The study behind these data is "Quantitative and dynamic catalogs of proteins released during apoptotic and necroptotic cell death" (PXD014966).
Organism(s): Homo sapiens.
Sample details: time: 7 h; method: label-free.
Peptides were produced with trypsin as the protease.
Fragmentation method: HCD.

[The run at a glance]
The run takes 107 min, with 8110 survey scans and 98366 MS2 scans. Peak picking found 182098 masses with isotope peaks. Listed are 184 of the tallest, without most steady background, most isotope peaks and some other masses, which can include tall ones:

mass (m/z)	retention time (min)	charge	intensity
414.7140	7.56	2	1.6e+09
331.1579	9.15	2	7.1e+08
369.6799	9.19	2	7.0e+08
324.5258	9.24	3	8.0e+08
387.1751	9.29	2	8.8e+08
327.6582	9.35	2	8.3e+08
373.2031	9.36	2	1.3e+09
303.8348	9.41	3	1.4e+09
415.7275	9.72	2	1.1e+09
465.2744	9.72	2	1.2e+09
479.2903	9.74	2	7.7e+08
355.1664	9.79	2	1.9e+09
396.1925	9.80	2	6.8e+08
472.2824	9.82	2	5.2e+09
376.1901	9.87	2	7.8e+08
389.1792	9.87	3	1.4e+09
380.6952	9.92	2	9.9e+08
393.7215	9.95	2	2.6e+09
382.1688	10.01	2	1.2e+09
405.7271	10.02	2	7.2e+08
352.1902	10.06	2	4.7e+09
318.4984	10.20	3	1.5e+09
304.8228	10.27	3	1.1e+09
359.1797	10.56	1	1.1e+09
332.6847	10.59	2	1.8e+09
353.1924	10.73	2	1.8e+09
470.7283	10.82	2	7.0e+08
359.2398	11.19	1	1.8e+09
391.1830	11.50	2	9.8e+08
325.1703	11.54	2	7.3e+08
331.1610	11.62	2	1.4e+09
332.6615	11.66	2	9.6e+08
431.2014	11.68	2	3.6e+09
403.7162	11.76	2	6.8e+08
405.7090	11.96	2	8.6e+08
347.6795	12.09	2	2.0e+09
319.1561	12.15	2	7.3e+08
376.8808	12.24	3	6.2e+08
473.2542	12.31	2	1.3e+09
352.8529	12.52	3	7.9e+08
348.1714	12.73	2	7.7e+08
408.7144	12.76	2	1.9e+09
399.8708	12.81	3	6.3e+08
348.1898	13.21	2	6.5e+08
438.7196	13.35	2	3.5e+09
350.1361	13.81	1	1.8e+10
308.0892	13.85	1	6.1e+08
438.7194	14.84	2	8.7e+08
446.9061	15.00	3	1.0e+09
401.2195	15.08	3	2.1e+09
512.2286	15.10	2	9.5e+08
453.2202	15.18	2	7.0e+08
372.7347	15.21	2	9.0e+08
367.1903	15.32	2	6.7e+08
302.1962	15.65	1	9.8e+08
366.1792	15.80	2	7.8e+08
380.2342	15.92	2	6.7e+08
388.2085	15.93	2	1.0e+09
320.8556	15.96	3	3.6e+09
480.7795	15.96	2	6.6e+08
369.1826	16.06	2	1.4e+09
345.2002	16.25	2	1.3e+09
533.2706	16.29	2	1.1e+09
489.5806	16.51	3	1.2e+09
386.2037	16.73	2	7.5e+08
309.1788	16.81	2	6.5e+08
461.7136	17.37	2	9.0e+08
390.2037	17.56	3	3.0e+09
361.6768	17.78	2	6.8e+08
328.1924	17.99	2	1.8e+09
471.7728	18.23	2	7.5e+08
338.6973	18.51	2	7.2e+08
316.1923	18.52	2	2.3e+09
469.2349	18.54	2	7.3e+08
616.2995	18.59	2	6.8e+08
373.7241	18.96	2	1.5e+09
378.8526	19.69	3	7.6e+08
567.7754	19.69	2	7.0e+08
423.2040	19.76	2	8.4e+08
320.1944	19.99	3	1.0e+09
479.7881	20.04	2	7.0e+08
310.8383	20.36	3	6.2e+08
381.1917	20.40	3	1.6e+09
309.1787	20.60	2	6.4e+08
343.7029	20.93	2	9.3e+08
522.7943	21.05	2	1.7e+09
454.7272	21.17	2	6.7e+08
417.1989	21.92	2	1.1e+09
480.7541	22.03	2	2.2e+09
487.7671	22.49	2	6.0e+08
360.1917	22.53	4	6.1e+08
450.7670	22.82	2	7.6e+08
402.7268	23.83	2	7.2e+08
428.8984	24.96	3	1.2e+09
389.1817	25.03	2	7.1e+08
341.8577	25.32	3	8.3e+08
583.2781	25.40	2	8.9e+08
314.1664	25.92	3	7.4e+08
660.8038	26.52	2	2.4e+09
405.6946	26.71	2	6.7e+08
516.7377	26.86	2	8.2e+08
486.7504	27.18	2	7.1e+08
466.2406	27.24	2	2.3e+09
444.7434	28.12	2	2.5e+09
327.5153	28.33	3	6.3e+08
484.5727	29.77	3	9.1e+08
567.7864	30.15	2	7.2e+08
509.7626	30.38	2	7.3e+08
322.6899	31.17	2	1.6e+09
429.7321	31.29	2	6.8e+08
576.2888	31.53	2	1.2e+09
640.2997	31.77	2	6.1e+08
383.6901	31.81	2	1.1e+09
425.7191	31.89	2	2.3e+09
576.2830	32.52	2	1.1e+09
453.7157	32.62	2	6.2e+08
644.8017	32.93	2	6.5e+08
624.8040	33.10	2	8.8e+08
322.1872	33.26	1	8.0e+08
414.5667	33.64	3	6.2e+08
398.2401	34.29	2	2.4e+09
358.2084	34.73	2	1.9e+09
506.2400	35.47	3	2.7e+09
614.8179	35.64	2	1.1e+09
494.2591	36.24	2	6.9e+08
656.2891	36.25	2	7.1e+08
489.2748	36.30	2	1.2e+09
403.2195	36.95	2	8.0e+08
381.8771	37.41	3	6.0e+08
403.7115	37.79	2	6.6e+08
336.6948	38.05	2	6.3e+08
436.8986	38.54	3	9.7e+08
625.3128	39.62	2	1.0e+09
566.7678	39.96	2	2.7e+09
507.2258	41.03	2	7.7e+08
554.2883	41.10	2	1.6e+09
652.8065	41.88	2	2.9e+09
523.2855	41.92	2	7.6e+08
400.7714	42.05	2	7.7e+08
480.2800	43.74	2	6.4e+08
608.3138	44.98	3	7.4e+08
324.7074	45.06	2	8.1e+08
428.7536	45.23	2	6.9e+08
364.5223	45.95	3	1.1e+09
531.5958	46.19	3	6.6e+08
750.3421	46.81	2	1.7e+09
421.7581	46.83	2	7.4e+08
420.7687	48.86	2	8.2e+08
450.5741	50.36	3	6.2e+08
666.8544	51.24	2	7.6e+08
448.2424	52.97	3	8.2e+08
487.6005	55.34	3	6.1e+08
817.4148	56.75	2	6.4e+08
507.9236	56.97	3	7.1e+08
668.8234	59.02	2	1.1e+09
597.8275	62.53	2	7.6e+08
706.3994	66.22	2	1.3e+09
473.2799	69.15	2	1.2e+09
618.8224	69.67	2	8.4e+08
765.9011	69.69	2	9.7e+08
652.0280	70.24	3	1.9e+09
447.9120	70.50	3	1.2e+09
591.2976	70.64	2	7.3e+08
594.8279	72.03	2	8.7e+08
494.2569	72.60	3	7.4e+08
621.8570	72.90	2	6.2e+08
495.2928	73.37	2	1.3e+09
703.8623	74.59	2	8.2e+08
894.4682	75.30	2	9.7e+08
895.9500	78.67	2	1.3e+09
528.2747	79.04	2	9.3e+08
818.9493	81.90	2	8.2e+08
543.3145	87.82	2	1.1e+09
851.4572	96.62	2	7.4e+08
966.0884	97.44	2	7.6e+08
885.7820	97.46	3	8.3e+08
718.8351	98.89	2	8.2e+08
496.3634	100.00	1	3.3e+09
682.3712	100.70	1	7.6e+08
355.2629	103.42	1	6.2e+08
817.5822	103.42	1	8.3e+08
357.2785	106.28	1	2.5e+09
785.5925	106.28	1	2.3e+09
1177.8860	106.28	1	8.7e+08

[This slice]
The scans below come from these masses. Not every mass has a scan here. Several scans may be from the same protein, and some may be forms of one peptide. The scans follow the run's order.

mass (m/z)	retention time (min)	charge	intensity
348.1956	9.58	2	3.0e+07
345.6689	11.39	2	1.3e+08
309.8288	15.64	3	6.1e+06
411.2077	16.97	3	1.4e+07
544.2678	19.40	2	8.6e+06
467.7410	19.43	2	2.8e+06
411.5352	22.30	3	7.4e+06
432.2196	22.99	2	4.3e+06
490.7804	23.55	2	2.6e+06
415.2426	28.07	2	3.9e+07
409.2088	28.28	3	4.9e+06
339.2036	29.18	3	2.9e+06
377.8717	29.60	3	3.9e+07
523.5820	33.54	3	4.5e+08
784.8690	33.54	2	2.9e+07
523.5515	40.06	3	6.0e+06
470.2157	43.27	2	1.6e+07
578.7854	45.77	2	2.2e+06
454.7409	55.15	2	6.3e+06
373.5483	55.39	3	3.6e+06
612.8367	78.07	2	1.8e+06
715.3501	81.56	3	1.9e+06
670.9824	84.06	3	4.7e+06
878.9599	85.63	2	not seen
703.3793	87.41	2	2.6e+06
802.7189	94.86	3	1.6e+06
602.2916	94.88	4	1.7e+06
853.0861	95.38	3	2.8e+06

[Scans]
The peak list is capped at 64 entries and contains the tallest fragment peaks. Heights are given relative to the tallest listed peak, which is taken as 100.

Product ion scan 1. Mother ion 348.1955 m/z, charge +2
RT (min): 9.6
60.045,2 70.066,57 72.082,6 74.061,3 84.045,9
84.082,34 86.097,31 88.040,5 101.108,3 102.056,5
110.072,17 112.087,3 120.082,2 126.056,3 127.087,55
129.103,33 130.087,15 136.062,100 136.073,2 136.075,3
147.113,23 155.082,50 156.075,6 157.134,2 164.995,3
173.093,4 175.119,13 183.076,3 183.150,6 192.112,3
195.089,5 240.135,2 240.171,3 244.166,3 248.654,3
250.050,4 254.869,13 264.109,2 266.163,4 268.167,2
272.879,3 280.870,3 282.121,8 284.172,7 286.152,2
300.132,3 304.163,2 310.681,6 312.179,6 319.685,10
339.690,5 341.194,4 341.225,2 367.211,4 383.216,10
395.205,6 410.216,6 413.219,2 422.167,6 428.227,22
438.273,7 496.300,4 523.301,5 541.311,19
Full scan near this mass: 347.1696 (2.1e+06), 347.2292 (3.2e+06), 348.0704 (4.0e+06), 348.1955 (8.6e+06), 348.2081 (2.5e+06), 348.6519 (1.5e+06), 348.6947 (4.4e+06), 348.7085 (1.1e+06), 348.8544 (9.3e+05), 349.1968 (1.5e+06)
Annotated peaks:
S immonium: 60.045
P immonium: 70.066
K-17 immonium: 84.082
L/I immonium: 86.097
K immonium: 101.108
H immonium: 110.072
a2: 127.087
y1-18: 129.103
y1-17: 130.087
y1: 147.113
b2: 155.082
internal GH: 195.089
a3: 240.171
internal SGH-18: 264.109
y2-18: 266.163
b3: 268.167
internal SGH: 282.121
y2: 284.172
y6-18^2: 310.681
y6^2: 319.685
y3: 341.194
internal LSGH: 395.205
y4-18: 410.216
y4: 428.227
y5-18: 523.301
y5: 541.311
Peptide call: GPLSGHK (confidence 0.99)

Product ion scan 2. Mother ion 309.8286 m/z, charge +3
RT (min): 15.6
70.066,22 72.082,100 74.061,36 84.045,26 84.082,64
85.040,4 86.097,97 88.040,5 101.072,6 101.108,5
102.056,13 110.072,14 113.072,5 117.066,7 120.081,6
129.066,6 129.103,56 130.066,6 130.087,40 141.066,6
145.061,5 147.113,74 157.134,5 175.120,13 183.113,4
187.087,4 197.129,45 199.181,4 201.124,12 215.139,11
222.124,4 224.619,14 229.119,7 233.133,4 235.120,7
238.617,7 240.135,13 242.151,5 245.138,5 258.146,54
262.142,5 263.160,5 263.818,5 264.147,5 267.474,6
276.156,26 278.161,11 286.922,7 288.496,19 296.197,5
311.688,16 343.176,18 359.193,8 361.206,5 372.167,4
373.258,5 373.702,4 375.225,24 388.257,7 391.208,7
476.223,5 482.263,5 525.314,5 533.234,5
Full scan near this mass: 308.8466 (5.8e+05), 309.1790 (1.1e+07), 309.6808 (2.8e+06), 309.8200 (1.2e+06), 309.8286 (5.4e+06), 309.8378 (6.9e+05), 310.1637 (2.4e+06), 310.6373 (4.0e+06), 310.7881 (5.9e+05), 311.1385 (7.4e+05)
Annotated peaks:
P immonium: 70.066
y1^2: 74.061
Q-17 immonium: 84.045
K-17 immonium: 84.082
L/I immonium: 86.097
Q immonium: 101.072
K immonium: 101.108
H immonium: 110.072
y1-18: 129.103
y1-17: 130.087
b2-64: 141.066
y1: 147.113
y2-17: 258.146
y4^2: 263.160
precursor-64^3: 288.496
y5^2: 311.688
y3: 388.257
y4: 525.314
Peptide call: M[Oxidation]GTPHLQK (confidence 0.98)

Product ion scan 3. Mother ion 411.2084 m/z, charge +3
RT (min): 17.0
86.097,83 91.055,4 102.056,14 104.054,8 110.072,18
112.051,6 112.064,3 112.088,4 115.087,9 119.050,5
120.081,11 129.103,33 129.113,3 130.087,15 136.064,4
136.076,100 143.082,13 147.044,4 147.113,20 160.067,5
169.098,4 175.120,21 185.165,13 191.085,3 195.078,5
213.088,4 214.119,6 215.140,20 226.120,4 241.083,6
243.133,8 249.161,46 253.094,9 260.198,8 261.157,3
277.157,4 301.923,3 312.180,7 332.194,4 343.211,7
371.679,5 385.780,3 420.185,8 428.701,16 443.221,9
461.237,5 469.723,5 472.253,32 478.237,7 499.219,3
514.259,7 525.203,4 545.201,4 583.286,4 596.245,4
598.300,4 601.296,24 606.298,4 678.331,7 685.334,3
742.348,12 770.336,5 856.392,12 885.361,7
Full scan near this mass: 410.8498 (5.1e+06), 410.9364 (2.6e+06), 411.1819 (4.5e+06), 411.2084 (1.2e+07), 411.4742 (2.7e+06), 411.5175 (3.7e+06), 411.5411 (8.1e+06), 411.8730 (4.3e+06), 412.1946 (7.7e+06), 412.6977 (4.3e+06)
Annotated peaks:
L/I immonium: 86.097
E immonium: 102.056
H immonium: 110.072
y1-18: 129.103
y1-17: 130.087
Y immonium: 136.076
y1: 147.113
internal VN: 214.119
a2: 249.161
y2: 261.157
b2: 277.157
y3: 332.194
y7^2: 371.679
y8-17^2: 420.185
y8^2: 428.701
y4-18: 443.221
y4: 461.237
y9-17^2: 469.723
b4-18: 472.253
y9^2: 478.237
y5: 598.300
y6: 685.334
y7: 742.348
y8: 856.392
Peptide call: YIVNGSHEANK (confidence 0.99)

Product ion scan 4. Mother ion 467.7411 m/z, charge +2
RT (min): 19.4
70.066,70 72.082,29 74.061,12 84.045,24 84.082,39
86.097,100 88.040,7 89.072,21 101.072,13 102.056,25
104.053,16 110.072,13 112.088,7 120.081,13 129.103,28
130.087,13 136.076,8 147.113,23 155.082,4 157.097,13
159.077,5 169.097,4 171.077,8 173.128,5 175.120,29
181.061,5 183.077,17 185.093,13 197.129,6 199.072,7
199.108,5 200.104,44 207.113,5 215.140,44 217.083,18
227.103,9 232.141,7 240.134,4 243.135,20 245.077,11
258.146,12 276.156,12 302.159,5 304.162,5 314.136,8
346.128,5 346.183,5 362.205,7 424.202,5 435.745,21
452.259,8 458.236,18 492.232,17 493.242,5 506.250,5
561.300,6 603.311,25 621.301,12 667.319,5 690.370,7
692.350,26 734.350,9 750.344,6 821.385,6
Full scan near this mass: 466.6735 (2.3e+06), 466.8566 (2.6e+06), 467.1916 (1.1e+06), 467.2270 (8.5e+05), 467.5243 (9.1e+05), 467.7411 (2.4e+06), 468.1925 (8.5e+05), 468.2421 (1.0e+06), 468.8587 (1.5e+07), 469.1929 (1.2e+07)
Annotated peaks:
V immonium: 72.082
T immonium: 74.061
E-18 immonium: 84.045
K-17 immonium: 84.082
L/I immonium: 86.097
E immonium: 102.056
y1-18: 129.103
y1-17: 130.087
y1: 147.113
a2: 215.140
b2: 243.135
y2-18: 258.146
y2: 276.156
internal SEE: 346.128
y4: 492.232
y6: 692.350
y7: 821.385
Peptide call: LETVSEEK (confidence 0.98)

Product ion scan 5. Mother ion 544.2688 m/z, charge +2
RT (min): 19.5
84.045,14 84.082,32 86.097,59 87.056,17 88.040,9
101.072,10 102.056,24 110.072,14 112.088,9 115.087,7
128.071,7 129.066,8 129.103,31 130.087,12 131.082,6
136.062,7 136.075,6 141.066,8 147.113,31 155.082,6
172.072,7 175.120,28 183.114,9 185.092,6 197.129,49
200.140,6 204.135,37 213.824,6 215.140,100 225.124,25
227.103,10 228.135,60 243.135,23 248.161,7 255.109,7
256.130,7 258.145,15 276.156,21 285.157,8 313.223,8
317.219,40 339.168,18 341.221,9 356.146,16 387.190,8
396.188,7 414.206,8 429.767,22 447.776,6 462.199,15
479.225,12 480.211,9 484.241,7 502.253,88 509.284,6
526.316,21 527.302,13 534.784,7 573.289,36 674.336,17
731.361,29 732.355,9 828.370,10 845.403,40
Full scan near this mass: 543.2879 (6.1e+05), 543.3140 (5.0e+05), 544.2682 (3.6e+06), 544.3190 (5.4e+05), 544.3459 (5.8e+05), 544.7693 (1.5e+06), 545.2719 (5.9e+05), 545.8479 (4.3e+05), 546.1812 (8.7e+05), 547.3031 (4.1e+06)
Annotated peaks:
E-18 immonium: 84.045
K-17 immonium: 84.082
L/I immonium: 86.097
N immonium: 87.056
a1: 102.056
y1-18: 129.103
y1-17: 130.087
y1: 147.113
internal NG: 172.072
internal LN-28: 200.140
a2: 215.140
b2-18: 225.124
internal PE: 227.103
internal LN: 228.135
b2: 243.135
y2-18: 258.145
y2: 276.156
internal LNG: 285.157
b3-18: 339.168
internal PEE: 356.146
y3-18: 387.190
b4-18: 396.188
y4-18: 484.241
y4: 502.253
y5: 573.289
y6: 674.336
y7: 731.361
y8-17: 828.370
y8: 845.403
Peptide call: ELNGTAPEEK (confidence 0.99)

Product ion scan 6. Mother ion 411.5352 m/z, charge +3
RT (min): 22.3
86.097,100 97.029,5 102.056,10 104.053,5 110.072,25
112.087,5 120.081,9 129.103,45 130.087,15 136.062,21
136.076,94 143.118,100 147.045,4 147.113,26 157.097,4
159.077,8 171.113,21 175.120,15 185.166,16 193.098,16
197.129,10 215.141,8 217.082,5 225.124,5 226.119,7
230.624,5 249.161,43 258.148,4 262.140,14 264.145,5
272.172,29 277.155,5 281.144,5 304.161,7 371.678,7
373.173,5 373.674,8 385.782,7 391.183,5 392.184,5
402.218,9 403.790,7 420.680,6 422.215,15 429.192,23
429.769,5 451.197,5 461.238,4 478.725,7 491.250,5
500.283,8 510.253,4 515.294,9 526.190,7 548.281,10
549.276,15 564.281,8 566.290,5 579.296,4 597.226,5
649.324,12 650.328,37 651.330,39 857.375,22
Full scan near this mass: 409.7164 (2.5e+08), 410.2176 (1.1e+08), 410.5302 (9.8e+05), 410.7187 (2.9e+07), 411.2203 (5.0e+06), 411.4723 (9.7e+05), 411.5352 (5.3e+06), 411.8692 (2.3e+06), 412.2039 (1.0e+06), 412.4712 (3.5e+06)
Relative to scan 3, this peptide measures about 0.98 Da heavier. Shared peaks include that scan's b2, y1, y4 and y7^2. Moved by the same mass, divided by the ion's charge: scan 3's y8 to 857.375, y8^2 to 429.192, y9^2 to 478.725.
Annotated peaks:
L/I immonium: 86.097
E immonium: 102.056
H immonium: 110.072
y1-18: 129.103
y1-17: 130.087
Y immonium: 136.076
y1: 147.113
a2: 249.161
b2: 277.155
y7^2: 371.678
y8-17^2: 420.680
y8^2: 429.192
y4: 461.238
y9^2: 478.725
b4: 491.250
y8: 857.375
Peptide call: YIVN[Deamidated]GSHEANK (confidence 0.85)

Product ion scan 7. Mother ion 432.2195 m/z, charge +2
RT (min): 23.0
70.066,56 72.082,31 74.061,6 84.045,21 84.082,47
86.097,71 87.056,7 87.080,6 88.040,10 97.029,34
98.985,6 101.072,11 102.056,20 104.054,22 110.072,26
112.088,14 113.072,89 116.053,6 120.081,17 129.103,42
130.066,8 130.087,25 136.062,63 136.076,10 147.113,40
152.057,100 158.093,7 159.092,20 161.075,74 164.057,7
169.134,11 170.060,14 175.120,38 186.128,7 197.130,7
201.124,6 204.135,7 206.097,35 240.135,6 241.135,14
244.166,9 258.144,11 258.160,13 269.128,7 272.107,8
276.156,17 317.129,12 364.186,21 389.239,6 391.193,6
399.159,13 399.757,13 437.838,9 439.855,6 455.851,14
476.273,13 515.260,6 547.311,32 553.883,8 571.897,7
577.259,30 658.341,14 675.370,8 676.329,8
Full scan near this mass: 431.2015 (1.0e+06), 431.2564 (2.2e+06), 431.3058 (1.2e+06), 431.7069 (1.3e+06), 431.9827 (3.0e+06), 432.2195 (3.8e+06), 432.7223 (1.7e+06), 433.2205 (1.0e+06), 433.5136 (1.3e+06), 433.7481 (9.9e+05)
Annotated peaks:
E-18 immonium: 84.045
K-17 immonium: 84.082
L/I immonium: 86.097
Q immonium: 101.072
E immonium: 102.056
M immonium: 104.054
y1-18: 129.103
y1-17: 130.087
y1: 147.113
a1: 161.075
y2-18: 258.144
y2: 276.156
b2: 317.129
y3: 389.239
y4: 476.273
y5: 547.311
y6-17: 658.341
y6: 675.370
Peptide call: [Carbamidomethyl]-MQASIEK (confidence 0.85)

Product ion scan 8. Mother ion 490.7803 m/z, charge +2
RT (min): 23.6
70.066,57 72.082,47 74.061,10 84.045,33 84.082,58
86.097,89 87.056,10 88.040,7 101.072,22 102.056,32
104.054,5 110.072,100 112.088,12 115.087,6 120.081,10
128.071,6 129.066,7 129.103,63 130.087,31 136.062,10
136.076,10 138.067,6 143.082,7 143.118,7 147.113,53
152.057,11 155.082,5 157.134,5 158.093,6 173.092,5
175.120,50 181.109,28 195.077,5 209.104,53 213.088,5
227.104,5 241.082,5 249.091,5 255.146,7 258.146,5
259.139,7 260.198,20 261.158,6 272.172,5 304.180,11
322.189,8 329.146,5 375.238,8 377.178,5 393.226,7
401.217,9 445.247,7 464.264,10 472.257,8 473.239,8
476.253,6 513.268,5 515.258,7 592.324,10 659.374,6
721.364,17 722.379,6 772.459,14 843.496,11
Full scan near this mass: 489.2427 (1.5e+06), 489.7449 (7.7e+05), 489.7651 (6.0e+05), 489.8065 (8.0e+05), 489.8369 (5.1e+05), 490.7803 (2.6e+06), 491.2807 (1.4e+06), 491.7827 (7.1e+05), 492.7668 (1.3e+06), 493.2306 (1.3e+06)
Annotated peaks:
E-18 immonium: 84.045
K-17 immonium: 84.082
L/I immonium: 86.097
Q immonium: 101.072
E immonium: 102.056
H immonium: 110.072
internal AA-28: 115.087
y1-18: 129.103
y1-17: 130.087
internal AA: 143.082
y1: 147.113
a2: 181.109
b2: 209.104
y2: 260.198
b3-18: 304.180
b3: 322.189
internal AQE: 329.146
b4: 393.226
b5: 464.264
b6: 592.324
y6: 659.374
b7: 721.364
y7: 772.459
y8: 843.496
Peptide call: HALAAQEIK (confidence 0.99)

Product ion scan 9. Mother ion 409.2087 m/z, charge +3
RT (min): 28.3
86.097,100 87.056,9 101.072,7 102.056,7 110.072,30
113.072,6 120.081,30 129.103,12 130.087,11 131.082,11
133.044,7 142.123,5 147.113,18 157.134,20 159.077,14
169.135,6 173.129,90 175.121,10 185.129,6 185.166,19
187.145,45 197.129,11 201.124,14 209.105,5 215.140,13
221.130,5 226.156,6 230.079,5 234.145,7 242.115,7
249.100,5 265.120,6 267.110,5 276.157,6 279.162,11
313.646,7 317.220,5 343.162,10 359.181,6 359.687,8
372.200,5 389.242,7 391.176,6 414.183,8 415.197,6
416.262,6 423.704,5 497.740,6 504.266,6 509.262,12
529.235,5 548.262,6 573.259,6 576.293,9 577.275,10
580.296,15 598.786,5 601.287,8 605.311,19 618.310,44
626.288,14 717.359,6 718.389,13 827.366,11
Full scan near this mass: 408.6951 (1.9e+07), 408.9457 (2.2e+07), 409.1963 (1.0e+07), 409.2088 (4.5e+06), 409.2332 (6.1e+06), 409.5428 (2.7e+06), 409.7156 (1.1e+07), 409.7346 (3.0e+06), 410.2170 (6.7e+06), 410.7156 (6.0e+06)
Annotated peaks:
L/I immonium: 86.097
N immonium: 87.056
H immonium: 110.072
C(cam) immonium: 133.044
a2: 157.134
y1: 175.121
b2: 185.129
y4^2: 265.120
y5^2: 313.646
y7^2: 414.183
y4: 529.235
y5: 626.288
y7: 827.366
Peptide call: ALTISNPHGC[Carbamidomethyl]R (confidence 0.95)

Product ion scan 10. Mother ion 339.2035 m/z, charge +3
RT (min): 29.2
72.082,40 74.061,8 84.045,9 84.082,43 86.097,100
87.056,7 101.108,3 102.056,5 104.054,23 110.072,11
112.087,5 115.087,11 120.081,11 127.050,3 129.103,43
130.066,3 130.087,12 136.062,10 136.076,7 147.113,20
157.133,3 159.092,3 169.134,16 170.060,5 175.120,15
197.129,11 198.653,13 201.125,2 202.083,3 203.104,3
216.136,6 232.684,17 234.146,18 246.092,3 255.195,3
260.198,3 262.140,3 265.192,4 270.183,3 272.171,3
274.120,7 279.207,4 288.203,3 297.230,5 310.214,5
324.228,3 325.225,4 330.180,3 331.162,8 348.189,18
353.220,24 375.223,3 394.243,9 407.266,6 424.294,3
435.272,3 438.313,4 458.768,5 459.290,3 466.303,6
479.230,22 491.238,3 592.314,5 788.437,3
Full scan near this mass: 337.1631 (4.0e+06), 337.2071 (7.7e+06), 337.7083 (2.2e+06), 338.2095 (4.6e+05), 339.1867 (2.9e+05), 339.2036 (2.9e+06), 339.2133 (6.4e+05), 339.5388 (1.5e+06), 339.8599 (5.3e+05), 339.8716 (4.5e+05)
Annotated peaks:
V immonium: 72.082
y1^2: 74.061
K-17 immonium: 84.082
L/I immonium: 86.097
N immonium: 87.056
K immonium: 101.108
M immonium: 104.054
y1-18: 129.103
y1-17: 130.087
y1: 147.113
internal PV-28: 169.134
internal PV: 197.129
internal NS: 202.083
y2-18: 216.136
y2: 234.146
internal MN: 246.092
a3: 297.230
internal PVL: 310.214
b3: 325.225
y3-18: 330.180
y3-17: 331.162
y3: 348.189
b4-17: 407.266
b4: 424.294
y8^2: 458.768
y4: 479.230
y5: 592.314
y7: 788.437
Peptide call: VKPVLMNSK (confidence 0.99)

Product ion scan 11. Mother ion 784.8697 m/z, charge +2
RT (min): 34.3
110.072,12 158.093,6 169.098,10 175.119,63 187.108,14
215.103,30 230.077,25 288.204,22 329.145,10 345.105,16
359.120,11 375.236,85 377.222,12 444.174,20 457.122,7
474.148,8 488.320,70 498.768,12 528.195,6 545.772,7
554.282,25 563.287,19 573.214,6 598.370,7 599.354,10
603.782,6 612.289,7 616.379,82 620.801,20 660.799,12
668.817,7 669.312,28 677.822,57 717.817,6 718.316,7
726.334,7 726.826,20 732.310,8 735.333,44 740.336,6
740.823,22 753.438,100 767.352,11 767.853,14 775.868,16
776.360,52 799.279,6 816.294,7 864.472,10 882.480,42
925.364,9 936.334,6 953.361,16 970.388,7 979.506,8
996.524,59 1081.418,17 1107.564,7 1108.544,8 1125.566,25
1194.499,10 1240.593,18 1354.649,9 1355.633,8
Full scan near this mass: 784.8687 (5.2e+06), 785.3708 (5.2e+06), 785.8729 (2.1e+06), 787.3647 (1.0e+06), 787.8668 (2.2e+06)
Annotated peaks:
H immonium: 110.072
y1-17: 158.093
y1: 175.119
a2: 187.108
b2: 215.103
internal DN: 230.077
y2: 288.204
b3: 329.145
internal DND: 345.105
internal NDE: 359.120
y3: 375.236
y6^2: 377.222
b4: 444.174
internal DNDE: 474.148
y4: 488.320
y8^2: 498.768
y9-18^2: 554.282
y9^2: 563.287
b5: 573.214
y5-18: 598.370
y5-17: 599.354
y10-17^2: 612.289
y5: 616.379
y10^2: 620.801
y11-18^2: 668.817
y11-17^2: 669.312
y11^2: 677.822
y12-18^2: 726.334
y12-17^2: 726.826
y12^2: 735.333
y6: 753.438
precursor-18^2: 775.868
precursor-17^2: 776.360
b7-17: 799.279
b7: 816.294
y7-18: 864.472
y7: 882.480
a8: 925.364
b8-17: 936.334
b8: 953.361
y8-17: 979.506
y8: 996.524
b9: 1081.418
y9-18: 1107.564
y9-17: 1108.544
y9: 1125.566
b10: 1194.499
y10: 1240.593
y11: 1354.649
Peptide call: VDNDENEHQLSLR (confidence 0.99)

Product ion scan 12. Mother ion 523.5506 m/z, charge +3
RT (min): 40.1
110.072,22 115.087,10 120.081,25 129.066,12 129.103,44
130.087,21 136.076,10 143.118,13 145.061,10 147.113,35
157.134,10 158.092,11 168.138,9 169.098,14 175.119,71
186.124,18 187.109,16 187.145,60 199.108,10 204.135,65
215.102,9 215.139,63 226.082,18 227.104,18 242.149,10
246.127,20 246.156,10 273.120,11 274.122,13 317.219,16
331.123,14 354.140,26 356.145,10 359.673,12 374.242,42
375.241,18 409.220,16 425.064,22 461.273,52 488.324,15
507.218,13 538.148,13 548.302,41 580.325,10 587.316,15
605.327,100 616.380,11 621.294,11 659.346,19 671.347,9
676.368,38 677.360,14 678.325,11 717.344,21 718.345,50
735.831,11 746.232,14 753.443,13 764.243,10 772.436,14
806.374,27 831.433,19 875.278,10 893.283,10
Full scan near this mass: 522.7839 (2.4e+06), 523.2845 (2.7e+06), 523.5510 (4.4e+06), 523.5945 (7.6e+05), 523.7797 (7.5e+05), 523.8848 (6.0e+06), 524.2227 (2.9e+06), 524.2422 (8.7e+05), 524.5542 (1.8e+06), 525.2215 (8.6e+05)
Annotated peaks:
y1-18: 129.103
y1-17: 130.087
y1: 147.113
y2-18: 186.124
y2-17: 187.109
y2: 204.135
y3: 317.219
internal PEE: 356.145
y4: 374.242
b3: 425.064
y5: 461.273
b4: 538.148
y6: 548.302
y7-18: 587.316
y7: 605.327
y8: 676.368
b6-18: 746.232
b6: 764.243
b7-18: 875.278
b7: 893.283
Peptide call: ENQIPEEAGSSGLGK with an iron(III) ion in place of three protons (+52.911 Da) (unlocalised) (confidence 0.90)

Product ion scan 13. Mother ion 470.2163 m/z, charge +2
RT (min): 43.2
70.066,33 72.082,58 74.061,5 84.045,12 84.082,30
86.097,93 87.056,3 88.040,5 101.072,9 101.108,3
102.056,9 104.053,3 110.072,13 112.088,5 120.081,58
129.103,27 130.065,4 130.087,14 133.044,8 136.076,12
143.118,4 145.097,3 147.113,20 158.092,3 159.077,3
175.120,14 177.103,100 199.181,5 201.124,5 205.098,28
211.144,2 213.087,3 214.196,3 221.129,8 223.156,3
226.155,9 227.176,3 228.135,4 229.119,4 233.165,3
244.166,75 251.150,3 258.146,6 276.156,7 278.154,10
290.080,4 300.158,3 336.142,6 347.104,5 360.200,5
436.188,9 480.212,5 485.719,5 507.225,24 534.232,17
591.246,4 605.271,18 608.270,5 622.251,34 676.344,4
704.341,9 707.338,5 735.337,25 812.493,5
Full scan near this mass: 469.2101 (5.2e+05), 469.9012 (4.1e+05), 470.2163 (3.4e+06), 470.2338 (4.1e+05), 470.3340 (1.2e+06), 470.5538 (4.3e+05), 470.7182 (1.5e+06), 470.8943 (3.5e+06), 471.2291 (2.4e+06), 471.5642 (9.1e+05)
Annotated peaks:
E-18 immonium: 84.045
K-17 immonium: 84.082
L/I immonium: 86.097
D immonium: 88.040
K immonium: 101.108
E immonium: 102.056
F immonium: 120.081
y1-18: 129.103
y1-17: 130.087
C(cam) immonium: 133.044
y1: 147.113
a2: 177.103
internal LD-28: 201.124
b2: 205.098
internal LD: 229.119
y2-18: 258.146
y2: 276.156
internal C[Carbamidomethyl]E: 290.080
internal LDA: 300.158
internal DAC[Carbamidomethyl]: 347.104
y3: 436.188
y4: 507.225
y5: 622.251
y6: 735.337
Peptide call: GFLDAC[Carbamidomethyl]EK (confidence 0.99)
Likely interfering peptide: RFDDAVVQSDMK/3 at m/z 470.89, with y2 278.154, y4 480.212, b4 534.232, b5 605.271, y5 608.270, b6 704.341, y6 707.338

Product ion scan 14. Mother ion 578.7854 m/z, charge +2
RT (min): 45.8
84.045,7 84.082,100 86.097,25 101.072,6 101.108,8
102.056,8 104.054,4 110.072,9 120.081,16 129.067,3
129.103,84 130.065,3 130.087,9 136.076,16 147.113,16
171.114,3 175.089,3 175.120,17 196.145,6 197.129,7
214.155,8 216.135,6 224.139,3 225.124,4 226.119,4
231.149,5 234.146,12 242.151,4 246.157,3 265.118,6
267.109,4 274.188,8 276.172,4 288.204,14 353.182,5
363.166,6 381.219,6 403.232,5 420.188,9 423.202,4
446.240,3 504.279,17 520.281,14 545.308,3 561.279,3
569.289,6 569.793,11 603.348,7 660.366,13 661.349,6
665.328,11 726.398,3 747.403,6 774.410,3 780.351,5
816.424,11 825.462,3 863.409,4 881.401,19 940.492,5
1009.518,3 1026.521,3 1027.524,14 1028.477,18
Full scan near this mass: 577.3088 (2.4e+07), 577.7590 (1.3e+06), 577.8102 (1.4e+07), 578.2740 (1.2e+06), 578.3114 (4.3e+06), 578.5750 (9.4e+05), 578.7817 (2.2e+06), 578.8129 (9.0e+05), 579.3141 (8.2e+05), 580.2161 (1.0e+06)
Annotated peaks:
E-18 immonium: 84.045
K-17 immonium: 84.082
a1: 101.108
E immonium: 102.056
F immonium: 120.081
y1: 175.120
y2: 274.188
b2: 276.172
y3: 403.232
y5: 665.328
y6: 780.351
y7: 881.401
y8: 1028.477
Peptide call: KFTDFDEVR (confidence 0.99)

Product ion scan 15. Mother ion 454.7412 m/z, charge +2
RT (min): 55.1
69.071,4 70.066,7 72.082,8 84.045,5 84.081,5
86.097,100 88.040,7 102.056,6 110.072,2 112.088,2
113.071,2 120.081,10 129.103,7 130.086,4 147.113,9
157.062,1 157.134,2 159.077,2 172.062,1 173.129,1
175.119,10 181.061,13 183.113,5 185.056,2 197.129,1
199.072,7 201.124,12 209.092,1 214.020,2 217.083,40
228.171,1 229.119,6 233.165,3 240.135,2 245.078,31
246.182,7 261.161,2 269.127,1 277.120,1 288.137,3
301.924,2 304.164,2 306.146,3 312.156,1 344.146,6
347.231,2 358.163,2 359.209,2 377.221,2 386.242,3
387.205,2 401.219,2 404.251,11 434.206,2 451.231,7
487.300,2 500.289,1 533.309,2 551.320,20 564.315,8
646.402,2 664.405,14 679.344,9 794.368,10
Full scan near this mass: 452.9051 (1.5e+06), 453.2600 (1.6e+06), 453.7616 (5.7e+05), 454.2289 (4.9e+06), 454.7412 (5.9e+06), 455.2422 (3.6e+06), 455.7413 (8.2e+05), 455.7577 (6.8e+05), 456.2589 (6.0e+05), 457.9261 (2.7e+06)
Annotated peaks:
V immonium: 72.082
E-18 immonium: 84.045
K-17 immonium: 84.081
L/I immonium: 86.097
a1: 88.040
E immonium: 102.056
F immonium: 120.081
y1-18: 129.103
y1-17: 130.086
y1: 147.113
internal GT: 159.077
internal TV-28: 173.129
internal TV-18: 183.113
internal TV: 201.124
a2: 217.083
y2-18: 228.171
internal LF-28: 233.165
b2: 245.078
y2: 246.182
internal LF: 261.161
internal FGT-18: 288.137
internal FGT: 306.146
y3: 347.231
b3: 358.163
y4-18: 386.242
y4: 404.251
y5-18: 533.309
y5: 551.320
y6: 664.405
Peptide call: DELFGTVK (confidence 0.99)
Likely interfering peptide: IDDIFER/2 at m/z 454.23, with y1 175.119, b2 229.119, y2 304.164, b3 344.146, y3 451.231, y4 564.315, y5 679.344, y6 794.368

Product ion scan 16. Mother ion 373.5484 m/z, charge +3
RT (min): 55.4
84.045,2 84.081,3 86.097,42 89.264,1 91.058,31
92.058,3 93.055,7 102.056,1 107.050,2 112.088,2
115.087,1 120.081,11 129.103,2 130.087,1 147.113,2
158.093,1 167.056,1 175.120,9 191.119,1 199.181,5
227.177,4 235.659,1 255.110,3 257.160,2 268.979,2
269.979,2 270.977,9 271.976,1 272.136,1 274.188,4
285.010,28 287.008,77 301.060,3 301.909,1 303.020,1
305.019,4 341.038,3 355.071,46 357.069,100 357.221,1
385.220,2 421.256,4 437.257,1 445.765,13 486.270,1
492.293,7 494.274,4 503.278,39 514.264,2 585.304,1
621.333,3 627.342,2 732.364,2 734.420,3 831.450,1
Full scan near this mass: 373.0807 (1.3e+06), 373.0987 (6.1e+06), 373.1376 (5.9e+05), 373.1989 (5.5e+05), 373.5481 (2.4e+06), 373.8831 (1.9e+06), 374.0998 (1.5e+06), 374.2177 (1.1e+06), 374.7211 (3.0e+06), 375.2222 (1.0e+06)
Annotated peaks:
E-18 immonium: 84.045
L/I immonium: 86.097
E immonium: 102.056
R-17 immonium: 112.088
F immonium: 120.081
y1-17: 158.093
y1: 175.120
y2-17: 257.160
y2: 274.188
a3: 357.221
b3: 385.220
y3: 421.256
y7^2: 445.765
y4: 492.293
y8-18^2: 494.274
y8^2: 503.278
internal DRLE: 514.264
y5: 621.333
b5: 627.342
y6: 734.420
Peptide call: IDRLEAFVR (confidence 0.99)

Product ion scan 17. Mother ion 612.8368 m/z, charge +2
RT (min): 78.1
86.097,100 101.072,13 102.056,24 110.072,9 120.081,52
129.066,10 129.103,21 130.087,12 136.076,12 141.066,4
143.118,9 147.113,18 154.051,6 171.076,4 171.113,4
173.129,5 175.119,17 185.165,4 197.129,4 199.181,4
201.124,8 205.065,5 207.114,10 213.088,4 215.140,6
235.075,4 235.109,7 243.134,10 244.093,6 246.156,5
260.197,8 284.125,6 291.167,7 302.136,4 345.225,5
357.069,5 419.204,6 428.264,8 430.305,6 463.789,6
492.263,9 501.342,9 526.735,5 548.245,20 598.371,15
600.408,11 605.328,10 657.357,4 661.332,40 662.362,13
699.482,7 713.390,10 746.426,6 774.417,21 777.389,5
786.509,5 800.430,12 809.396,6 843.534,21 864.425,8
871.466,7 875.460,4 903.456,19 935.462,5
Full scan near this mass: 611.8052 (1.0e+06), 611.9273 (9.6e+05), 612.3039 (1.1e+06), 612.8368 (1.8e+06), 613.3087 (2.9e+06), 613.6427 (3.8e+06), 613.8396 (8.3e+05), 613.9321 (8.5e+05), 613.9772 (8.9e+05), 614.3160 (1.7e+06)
Annotated peaks:
L/I immonium: 86.097
F immonium: 120.081
y1-18: 129.103
y1-17: 130.087
y1: 147.113
a2: 207.114
b2: 235.109
y2: 260.197
y4: 430.305
y5: 501.342
y6: 600.408
y7: 699.482
y8: 786.509
y9: 843.534
Peptide call: FSM[Oxidation]GSVVAGLLK (confidence 0.99)
Likely interfering peptide: RFDEILEASDGIM[Oxidation]VAR/3 at m/z 613.31, with y1 175.119, y2 246.156, y3 345.225, b3 419.204, y4 492.263, b4 548.245, b5 661.332, b6 774.417, y8 864.425, b7 903.456, y9 935.462

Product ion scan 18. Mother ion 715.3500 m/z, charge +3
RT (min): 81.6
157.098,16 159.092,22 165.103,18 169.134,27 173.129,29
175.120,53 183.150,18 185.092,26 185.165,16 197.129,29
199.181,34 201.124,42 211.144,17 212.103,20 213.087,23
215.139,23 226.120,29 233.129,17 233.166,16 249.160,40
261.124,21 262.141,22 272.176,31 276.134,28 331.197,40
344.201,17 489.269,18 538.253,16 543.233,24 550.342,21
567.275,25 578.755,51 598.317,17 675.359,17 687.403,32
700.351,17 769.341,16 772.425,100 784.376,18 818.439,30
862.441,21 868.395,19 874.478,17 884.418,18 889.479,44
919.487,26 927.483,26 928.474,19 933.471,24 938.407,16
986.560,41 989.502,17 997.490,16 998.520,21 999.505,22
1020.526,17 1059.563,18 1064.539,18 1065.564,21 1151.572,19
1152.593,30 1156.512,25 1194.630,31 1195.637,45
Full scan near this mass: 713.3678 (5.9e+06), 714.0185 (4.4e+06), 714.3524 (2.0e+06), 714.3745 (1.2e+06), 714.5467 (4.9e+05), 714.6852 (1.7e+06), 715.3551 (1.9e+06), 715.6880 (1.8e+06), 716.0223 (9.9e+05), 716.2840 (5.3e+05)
Annotated peaks:
y1: 175.120
b4^2: 212.103
y5^2: 344.201
b9^2: 543.233
y4: 550.342
b10^2: 578.755
y5: 687.403
y6: 818.439
y7: 889.479
b8: 938.407
y9: 1059.563
b10: 1156.512
Peptide call: DGHLDRDEFAVAMHLVYR (confidence 0.99)

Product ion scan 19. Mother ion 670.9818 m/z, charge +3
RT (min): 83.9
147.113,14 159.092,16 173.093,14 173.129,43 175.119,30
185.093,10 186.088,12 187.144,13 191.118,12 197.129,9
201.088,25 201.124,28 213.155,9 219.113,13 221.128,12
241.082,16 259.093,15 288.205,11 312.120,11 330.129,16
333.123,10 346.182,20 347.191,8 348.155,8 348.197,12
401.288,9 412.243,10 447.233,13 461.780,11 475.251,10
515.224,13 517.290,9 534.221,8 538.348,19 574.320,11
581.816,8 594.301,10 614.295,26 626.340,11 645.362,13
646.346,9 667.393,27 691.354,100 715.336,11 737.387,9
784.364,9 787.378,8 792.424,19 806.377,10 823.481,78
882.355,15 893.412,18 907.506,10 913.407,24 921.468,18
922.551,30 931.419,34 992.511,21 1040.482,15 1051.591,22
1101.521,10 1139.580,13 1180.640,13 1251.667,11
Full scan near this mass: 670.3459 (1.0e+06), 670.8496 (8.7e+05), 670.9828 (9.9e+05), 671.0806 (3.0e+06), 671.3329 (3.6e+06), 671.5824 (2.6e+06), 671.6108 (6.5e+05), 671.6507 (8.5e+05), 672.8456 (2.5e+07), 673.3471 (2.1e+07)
Annotated peaks:
y1: 175.119
b2: 186.088
b3: 333.123
y4: 346.182
y5: 447.233
internal PSFSD: 534.221
y6: 594.301
y7: 691.354
b8: 787.378
y8: 806.377
y9: 893.412
y10: 1040.482
Peptide call: GQM[Oxidation]LGLGNPSFSDPFTGGGR (confidence 0.99)
Likely interfering peptide: TFEHVTSEIGAEEAEEVGVEHLLR/4 at m/z 671.08, with y2 288.205, y3 401.288, b4 515.224, y4 538.348, b5 614.295, y5 667.393, y7 823.481, y8 922.551, b8 931.419, y9 1051.591, b10 1101.521, y10 1180.640, y11 1251.667

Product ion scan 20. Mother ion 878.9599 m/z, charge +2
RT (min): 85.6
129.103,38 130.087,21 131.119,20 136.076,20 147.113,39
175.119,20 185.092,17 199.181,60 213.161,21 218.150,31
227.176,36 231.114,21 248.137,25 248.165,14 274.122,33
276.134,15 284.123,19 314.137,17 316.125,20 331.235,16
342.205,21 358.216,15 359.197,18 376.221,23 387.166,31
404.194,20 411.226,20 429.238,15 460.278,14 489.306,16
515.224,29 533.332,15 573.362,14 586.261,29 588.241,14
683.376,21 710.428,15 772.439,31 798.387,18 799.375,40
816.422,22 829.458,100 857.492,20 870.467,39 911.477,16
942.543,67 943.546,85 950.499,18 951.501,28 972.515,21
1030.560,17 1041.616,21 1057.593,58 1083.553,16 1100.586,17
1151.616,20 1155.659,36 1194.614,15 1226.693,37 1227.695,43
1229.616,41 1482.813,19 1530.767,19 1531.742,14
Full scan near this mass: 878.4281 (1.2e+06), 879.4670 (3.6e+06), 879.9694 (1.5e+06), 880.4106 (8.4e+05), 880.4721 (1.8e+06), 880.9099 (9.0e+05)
Annotated peaks:
y1-18: 129.103
y1-17: 130.087
y1: 147.113
a2: 199.181
y2: 218.150
b2: 227.176
y3: 331.235
b3: 342.205
b4-18: 411.226
b4: 429.238
y4: 460.278
y5: 573.362
y6: 710.428
y7: 857.492
y8: 972.515
y9-17: 1083.553
y9: 1100.586
y10: 1229.616
y13: 1530.767
Peptide call: LLDSVEQDFHLEIAK (confidence 0.99)

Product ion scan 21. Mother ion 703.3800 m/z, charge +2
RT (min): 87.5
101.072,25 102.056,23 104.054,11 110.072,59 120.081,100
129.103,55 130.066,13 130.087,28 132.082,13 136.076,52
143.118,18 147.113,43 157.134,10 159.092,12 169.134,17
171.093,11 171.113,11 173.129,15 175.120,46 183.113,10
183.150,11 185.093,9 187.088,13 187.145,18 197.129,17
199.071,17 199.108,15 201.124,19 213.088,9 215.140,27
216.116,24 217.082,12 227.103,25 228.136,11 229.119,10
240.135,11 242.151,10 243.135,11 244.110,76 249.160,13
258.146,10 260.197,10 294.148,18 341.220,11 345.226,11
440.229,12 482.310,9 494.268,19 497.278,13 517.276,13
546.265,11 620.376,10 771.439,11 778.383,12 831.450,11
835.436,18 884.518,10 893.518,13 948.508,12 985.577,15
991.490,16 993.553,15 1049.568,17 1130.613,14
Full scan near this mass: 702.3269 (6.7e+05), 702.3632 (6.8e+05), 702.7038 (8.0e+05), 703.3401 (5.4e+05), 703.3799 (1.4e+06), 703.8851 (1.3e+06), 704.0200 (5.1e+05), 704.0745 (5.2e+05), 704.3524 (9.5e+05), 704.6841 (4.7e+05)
Annotated peaks:
M immonium: 104.054
y1-18: 129.103
y1-17: 130.087
y1: 147.113
W immonium: 159.092
a2: 216.116
b2: 244.110
y2: 294.148
b4-18: 440.229
y4: 494.268
y7-64: 771.439
y7: 835.436
y8-64: 884.518
y9: 1049.568
Peptide call: GWLTINNISLM[Oxidation]K (confidence 0.99)

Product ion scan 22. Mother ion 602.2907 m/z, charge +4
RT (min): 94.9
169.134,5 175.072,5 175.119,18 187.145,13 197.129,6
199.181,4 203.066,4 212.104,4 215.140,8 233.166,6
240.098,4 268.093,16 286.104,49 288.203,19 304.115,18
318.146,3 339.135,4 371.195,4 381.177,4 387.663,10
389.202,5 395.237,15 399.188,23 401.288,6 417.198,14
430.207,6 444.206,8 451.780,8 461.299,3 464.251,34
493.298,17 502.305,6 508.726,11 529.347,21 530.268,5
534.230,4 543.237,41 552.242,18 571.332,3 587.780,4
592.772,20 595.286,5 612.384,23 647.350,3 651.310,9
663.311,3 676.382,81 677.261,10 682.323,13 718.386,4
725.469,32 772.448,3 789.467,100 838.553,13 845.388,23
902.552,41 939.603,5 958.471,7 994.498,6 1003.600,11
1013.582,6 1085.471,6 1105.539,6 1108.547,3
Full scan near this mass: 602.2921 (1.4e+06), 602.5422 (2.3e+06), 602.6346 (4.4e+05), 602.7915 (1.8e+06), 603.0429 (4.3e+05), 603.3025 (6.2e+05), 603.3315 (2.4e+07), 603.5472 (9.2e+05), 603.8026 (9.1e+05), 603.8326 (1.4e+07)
Annotated peaks:
internal PGY: 318.146
b6^2: 339.135
b7^2: 387.663
b8^2: 444.206
y4: 464.251
b9^2: 508.726
b10-18^2: 543.237
b10^2: 552.242
b11-18^2: 592.772
y5: 595.286
b12^2: 651.310
b6: 677.261
y6: 682.323
y7: 845.388
y8: 958.471
b10-18: 1085.471
y9: 1105.539
Peptide call: HTHEGDPLESVVFIYSMPGYK (confidence 0.99)

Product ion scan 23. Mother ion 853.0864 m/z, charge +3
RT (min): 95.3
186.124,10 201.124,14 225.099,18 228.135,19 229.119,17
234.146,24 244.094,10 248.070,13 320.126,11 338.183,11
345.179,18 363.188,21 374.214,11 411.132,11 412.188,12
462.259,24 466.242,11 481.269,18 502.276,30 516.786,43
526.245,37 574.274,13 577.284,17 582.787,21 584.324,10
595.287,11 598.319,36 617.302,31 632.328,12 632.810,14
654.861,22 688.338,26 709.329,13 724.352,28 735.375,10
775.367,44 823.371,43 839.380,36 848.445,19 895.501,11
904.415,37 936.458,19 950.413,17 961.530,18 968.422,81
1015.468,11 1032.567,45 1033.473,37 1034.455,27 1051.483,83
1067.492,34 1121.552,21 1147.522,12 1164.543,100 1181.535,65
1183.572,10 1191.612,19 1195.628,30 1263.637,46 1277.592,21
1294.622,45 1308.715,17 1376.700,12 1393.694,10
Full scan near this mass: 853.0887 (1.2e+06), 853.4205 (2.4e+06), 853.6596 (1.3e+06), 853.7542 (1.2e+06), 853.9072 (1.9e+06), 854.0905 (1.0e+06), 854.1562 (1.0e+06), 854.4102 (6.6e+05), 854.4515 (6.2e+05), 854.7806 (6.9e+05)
Annotated peaks:
internal ID-28: 201.124
b2: 225.099
internal NI: 228.135
internal ID: 229.119
y2: 234.146
internal EN: 244.094
b3: 338.183
y3-18: 345.179
y3: 363.188
b8^2: 412.188
y4: 462.259
b5: 466.242
b10^2: 526.245
b11-17^2: 574.274
y5: 577.284
b11^2: 582.787
b6: 595.287
b12^2: 632.328
y12-18^2: 688.338
b7: 709.329
y6: 724.352
b8: 823.371
y7: 839.380
b9: 936.458
y8-18: 950.413
y8: 968.422
b10-18: 1033.473
b10-17: 1034.455
b10: 1051.483
y9: 1067.492
y10: 1181.535
b12: 1263.637
y11-17: 1277.592
y11: 1294.622
y12: 1393.694
Peptide call: SHLGAENNIDLVLNVEDFDVESK (confidence 0.99)
Likely interfering peptide: AFIHHELLAYLYSSADQSSLMEESADQAQR/4 at m/z 853.41, with y3 374.214, y4 502.276, y5 617.302, y7 775.367, b7 848.445, y8 904.415, b8 961.530, b9 1032.567, b10 1195.628, b11 1308.715

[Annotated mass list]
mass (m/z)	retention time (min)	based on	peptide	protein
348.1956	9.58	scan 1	GPLSGHK	GFM1
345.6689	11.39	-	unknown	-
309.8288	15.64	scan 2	M[Oxidation]GTPHLQK	DNM2 (or a close relative)
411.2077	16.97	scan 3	YIVNGSHEANK	EIF5
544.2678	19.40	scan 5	ELNGTAPEEK	PLAA
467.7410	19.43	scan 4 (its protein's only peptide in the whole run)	LETVSEEK	OGFOD2 (rests on one peptide)
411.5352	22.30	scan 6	YIVN[Deamidated]GSHEANK	EIF5
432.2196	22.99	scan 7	[Carbamidomethyl]-MQASIEK	NPM1
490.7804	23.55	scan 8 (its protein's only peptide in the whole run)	HALAAQEIK	MYB (rests on one peptide)
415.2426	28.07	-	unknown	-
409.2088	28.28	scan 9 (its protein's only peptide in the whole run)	ALTISNPHGC[Carbamidomethyl]R	IRF5 (rests on one peptide)
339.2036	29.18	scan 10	VKPVLMNSK	EPS15L1
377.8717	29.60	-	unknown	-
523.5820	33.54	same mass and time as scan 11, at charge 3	VDNDENEHQLSLR	NPM1
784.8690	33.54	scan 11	VDNDENEHQLSLR	NPM1
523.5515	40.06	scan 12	ENQIPEEAGSSGLGK, carrying an iron(III) ion in place of three protons (+52.911 Da) at an undetermined site	PCLAF
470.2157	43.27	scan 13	GFLDAC[Carbamidomethyl]EK	GFM1
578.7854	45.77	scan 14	KFTDFDEVR	DNM2 (or a close relative)
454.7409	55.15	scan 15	DELFGTVK	TWF2
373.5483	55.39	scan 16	IDRLEAFVR	BLOC1S4
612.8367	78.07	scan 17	FSM[Oxidation]GSVVAGLLK	ACAD9
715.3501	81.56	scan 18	DGHLDRDEFAVAMHLVYR	EPS15L1
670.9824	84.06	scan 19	GQM[Oxidation]LGLGNPSFSDPFTGGGR	PLAA
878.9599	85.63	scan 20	LLDSVEQDFHLEIAK	TWF2
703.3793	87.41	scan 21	GWLTINNISLM[Oxidation]K	DNM2
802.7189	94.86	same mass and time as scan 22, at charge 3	HTHEGDPLESVVFIYSMPGYK	TWF2
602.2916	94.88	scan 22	HTHEGDPLESVVFIYSMPGYK	TWF2
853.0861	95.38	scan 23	SHLGAENNIDLVLNVEDFDVESK	CLPTM1L

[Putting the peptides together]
- Scans 1 and 13: 2 peptides of Elongation factor G, mitochondrial (GFM1, Q96RP9). These scans cover residues 589-603 of its 751 residues.
- Scans 2, 14 and 21: 3 peptides of Dynamin-2 (DNM2, P50570). These scans cover residues 90-98, 272-279 and 524-535 of its 870 residues. 2 of the peptides could also come from a close relative.
- Scans 5 and 19: 2 peptides of Phospholipase A-2-activating protein (PLAA, Q9Y263). These scans cover residues 457-476 and 557-566 of its 795 residues.
- Scans 7 and 11: 2 peptides of Nucleophosmin (NPM1, P06748). These scans cover residues 33-45 and 251-257 of its 294 residues.
- Scans 10 and 18: 2 peptides of Epidermal growth factor receptor substrate 15-like 1 (EPS15L1, Q9UBC2). These scans cover residues 150-158 and 176-193 of its 864 residues.
- Scans 15, 20 and 22: 3 peptides of Twinfilin-2 (TWF2, Q6IBS0). These scans cover residues 119-126, 243-263 and 279-293 of its 349 residues.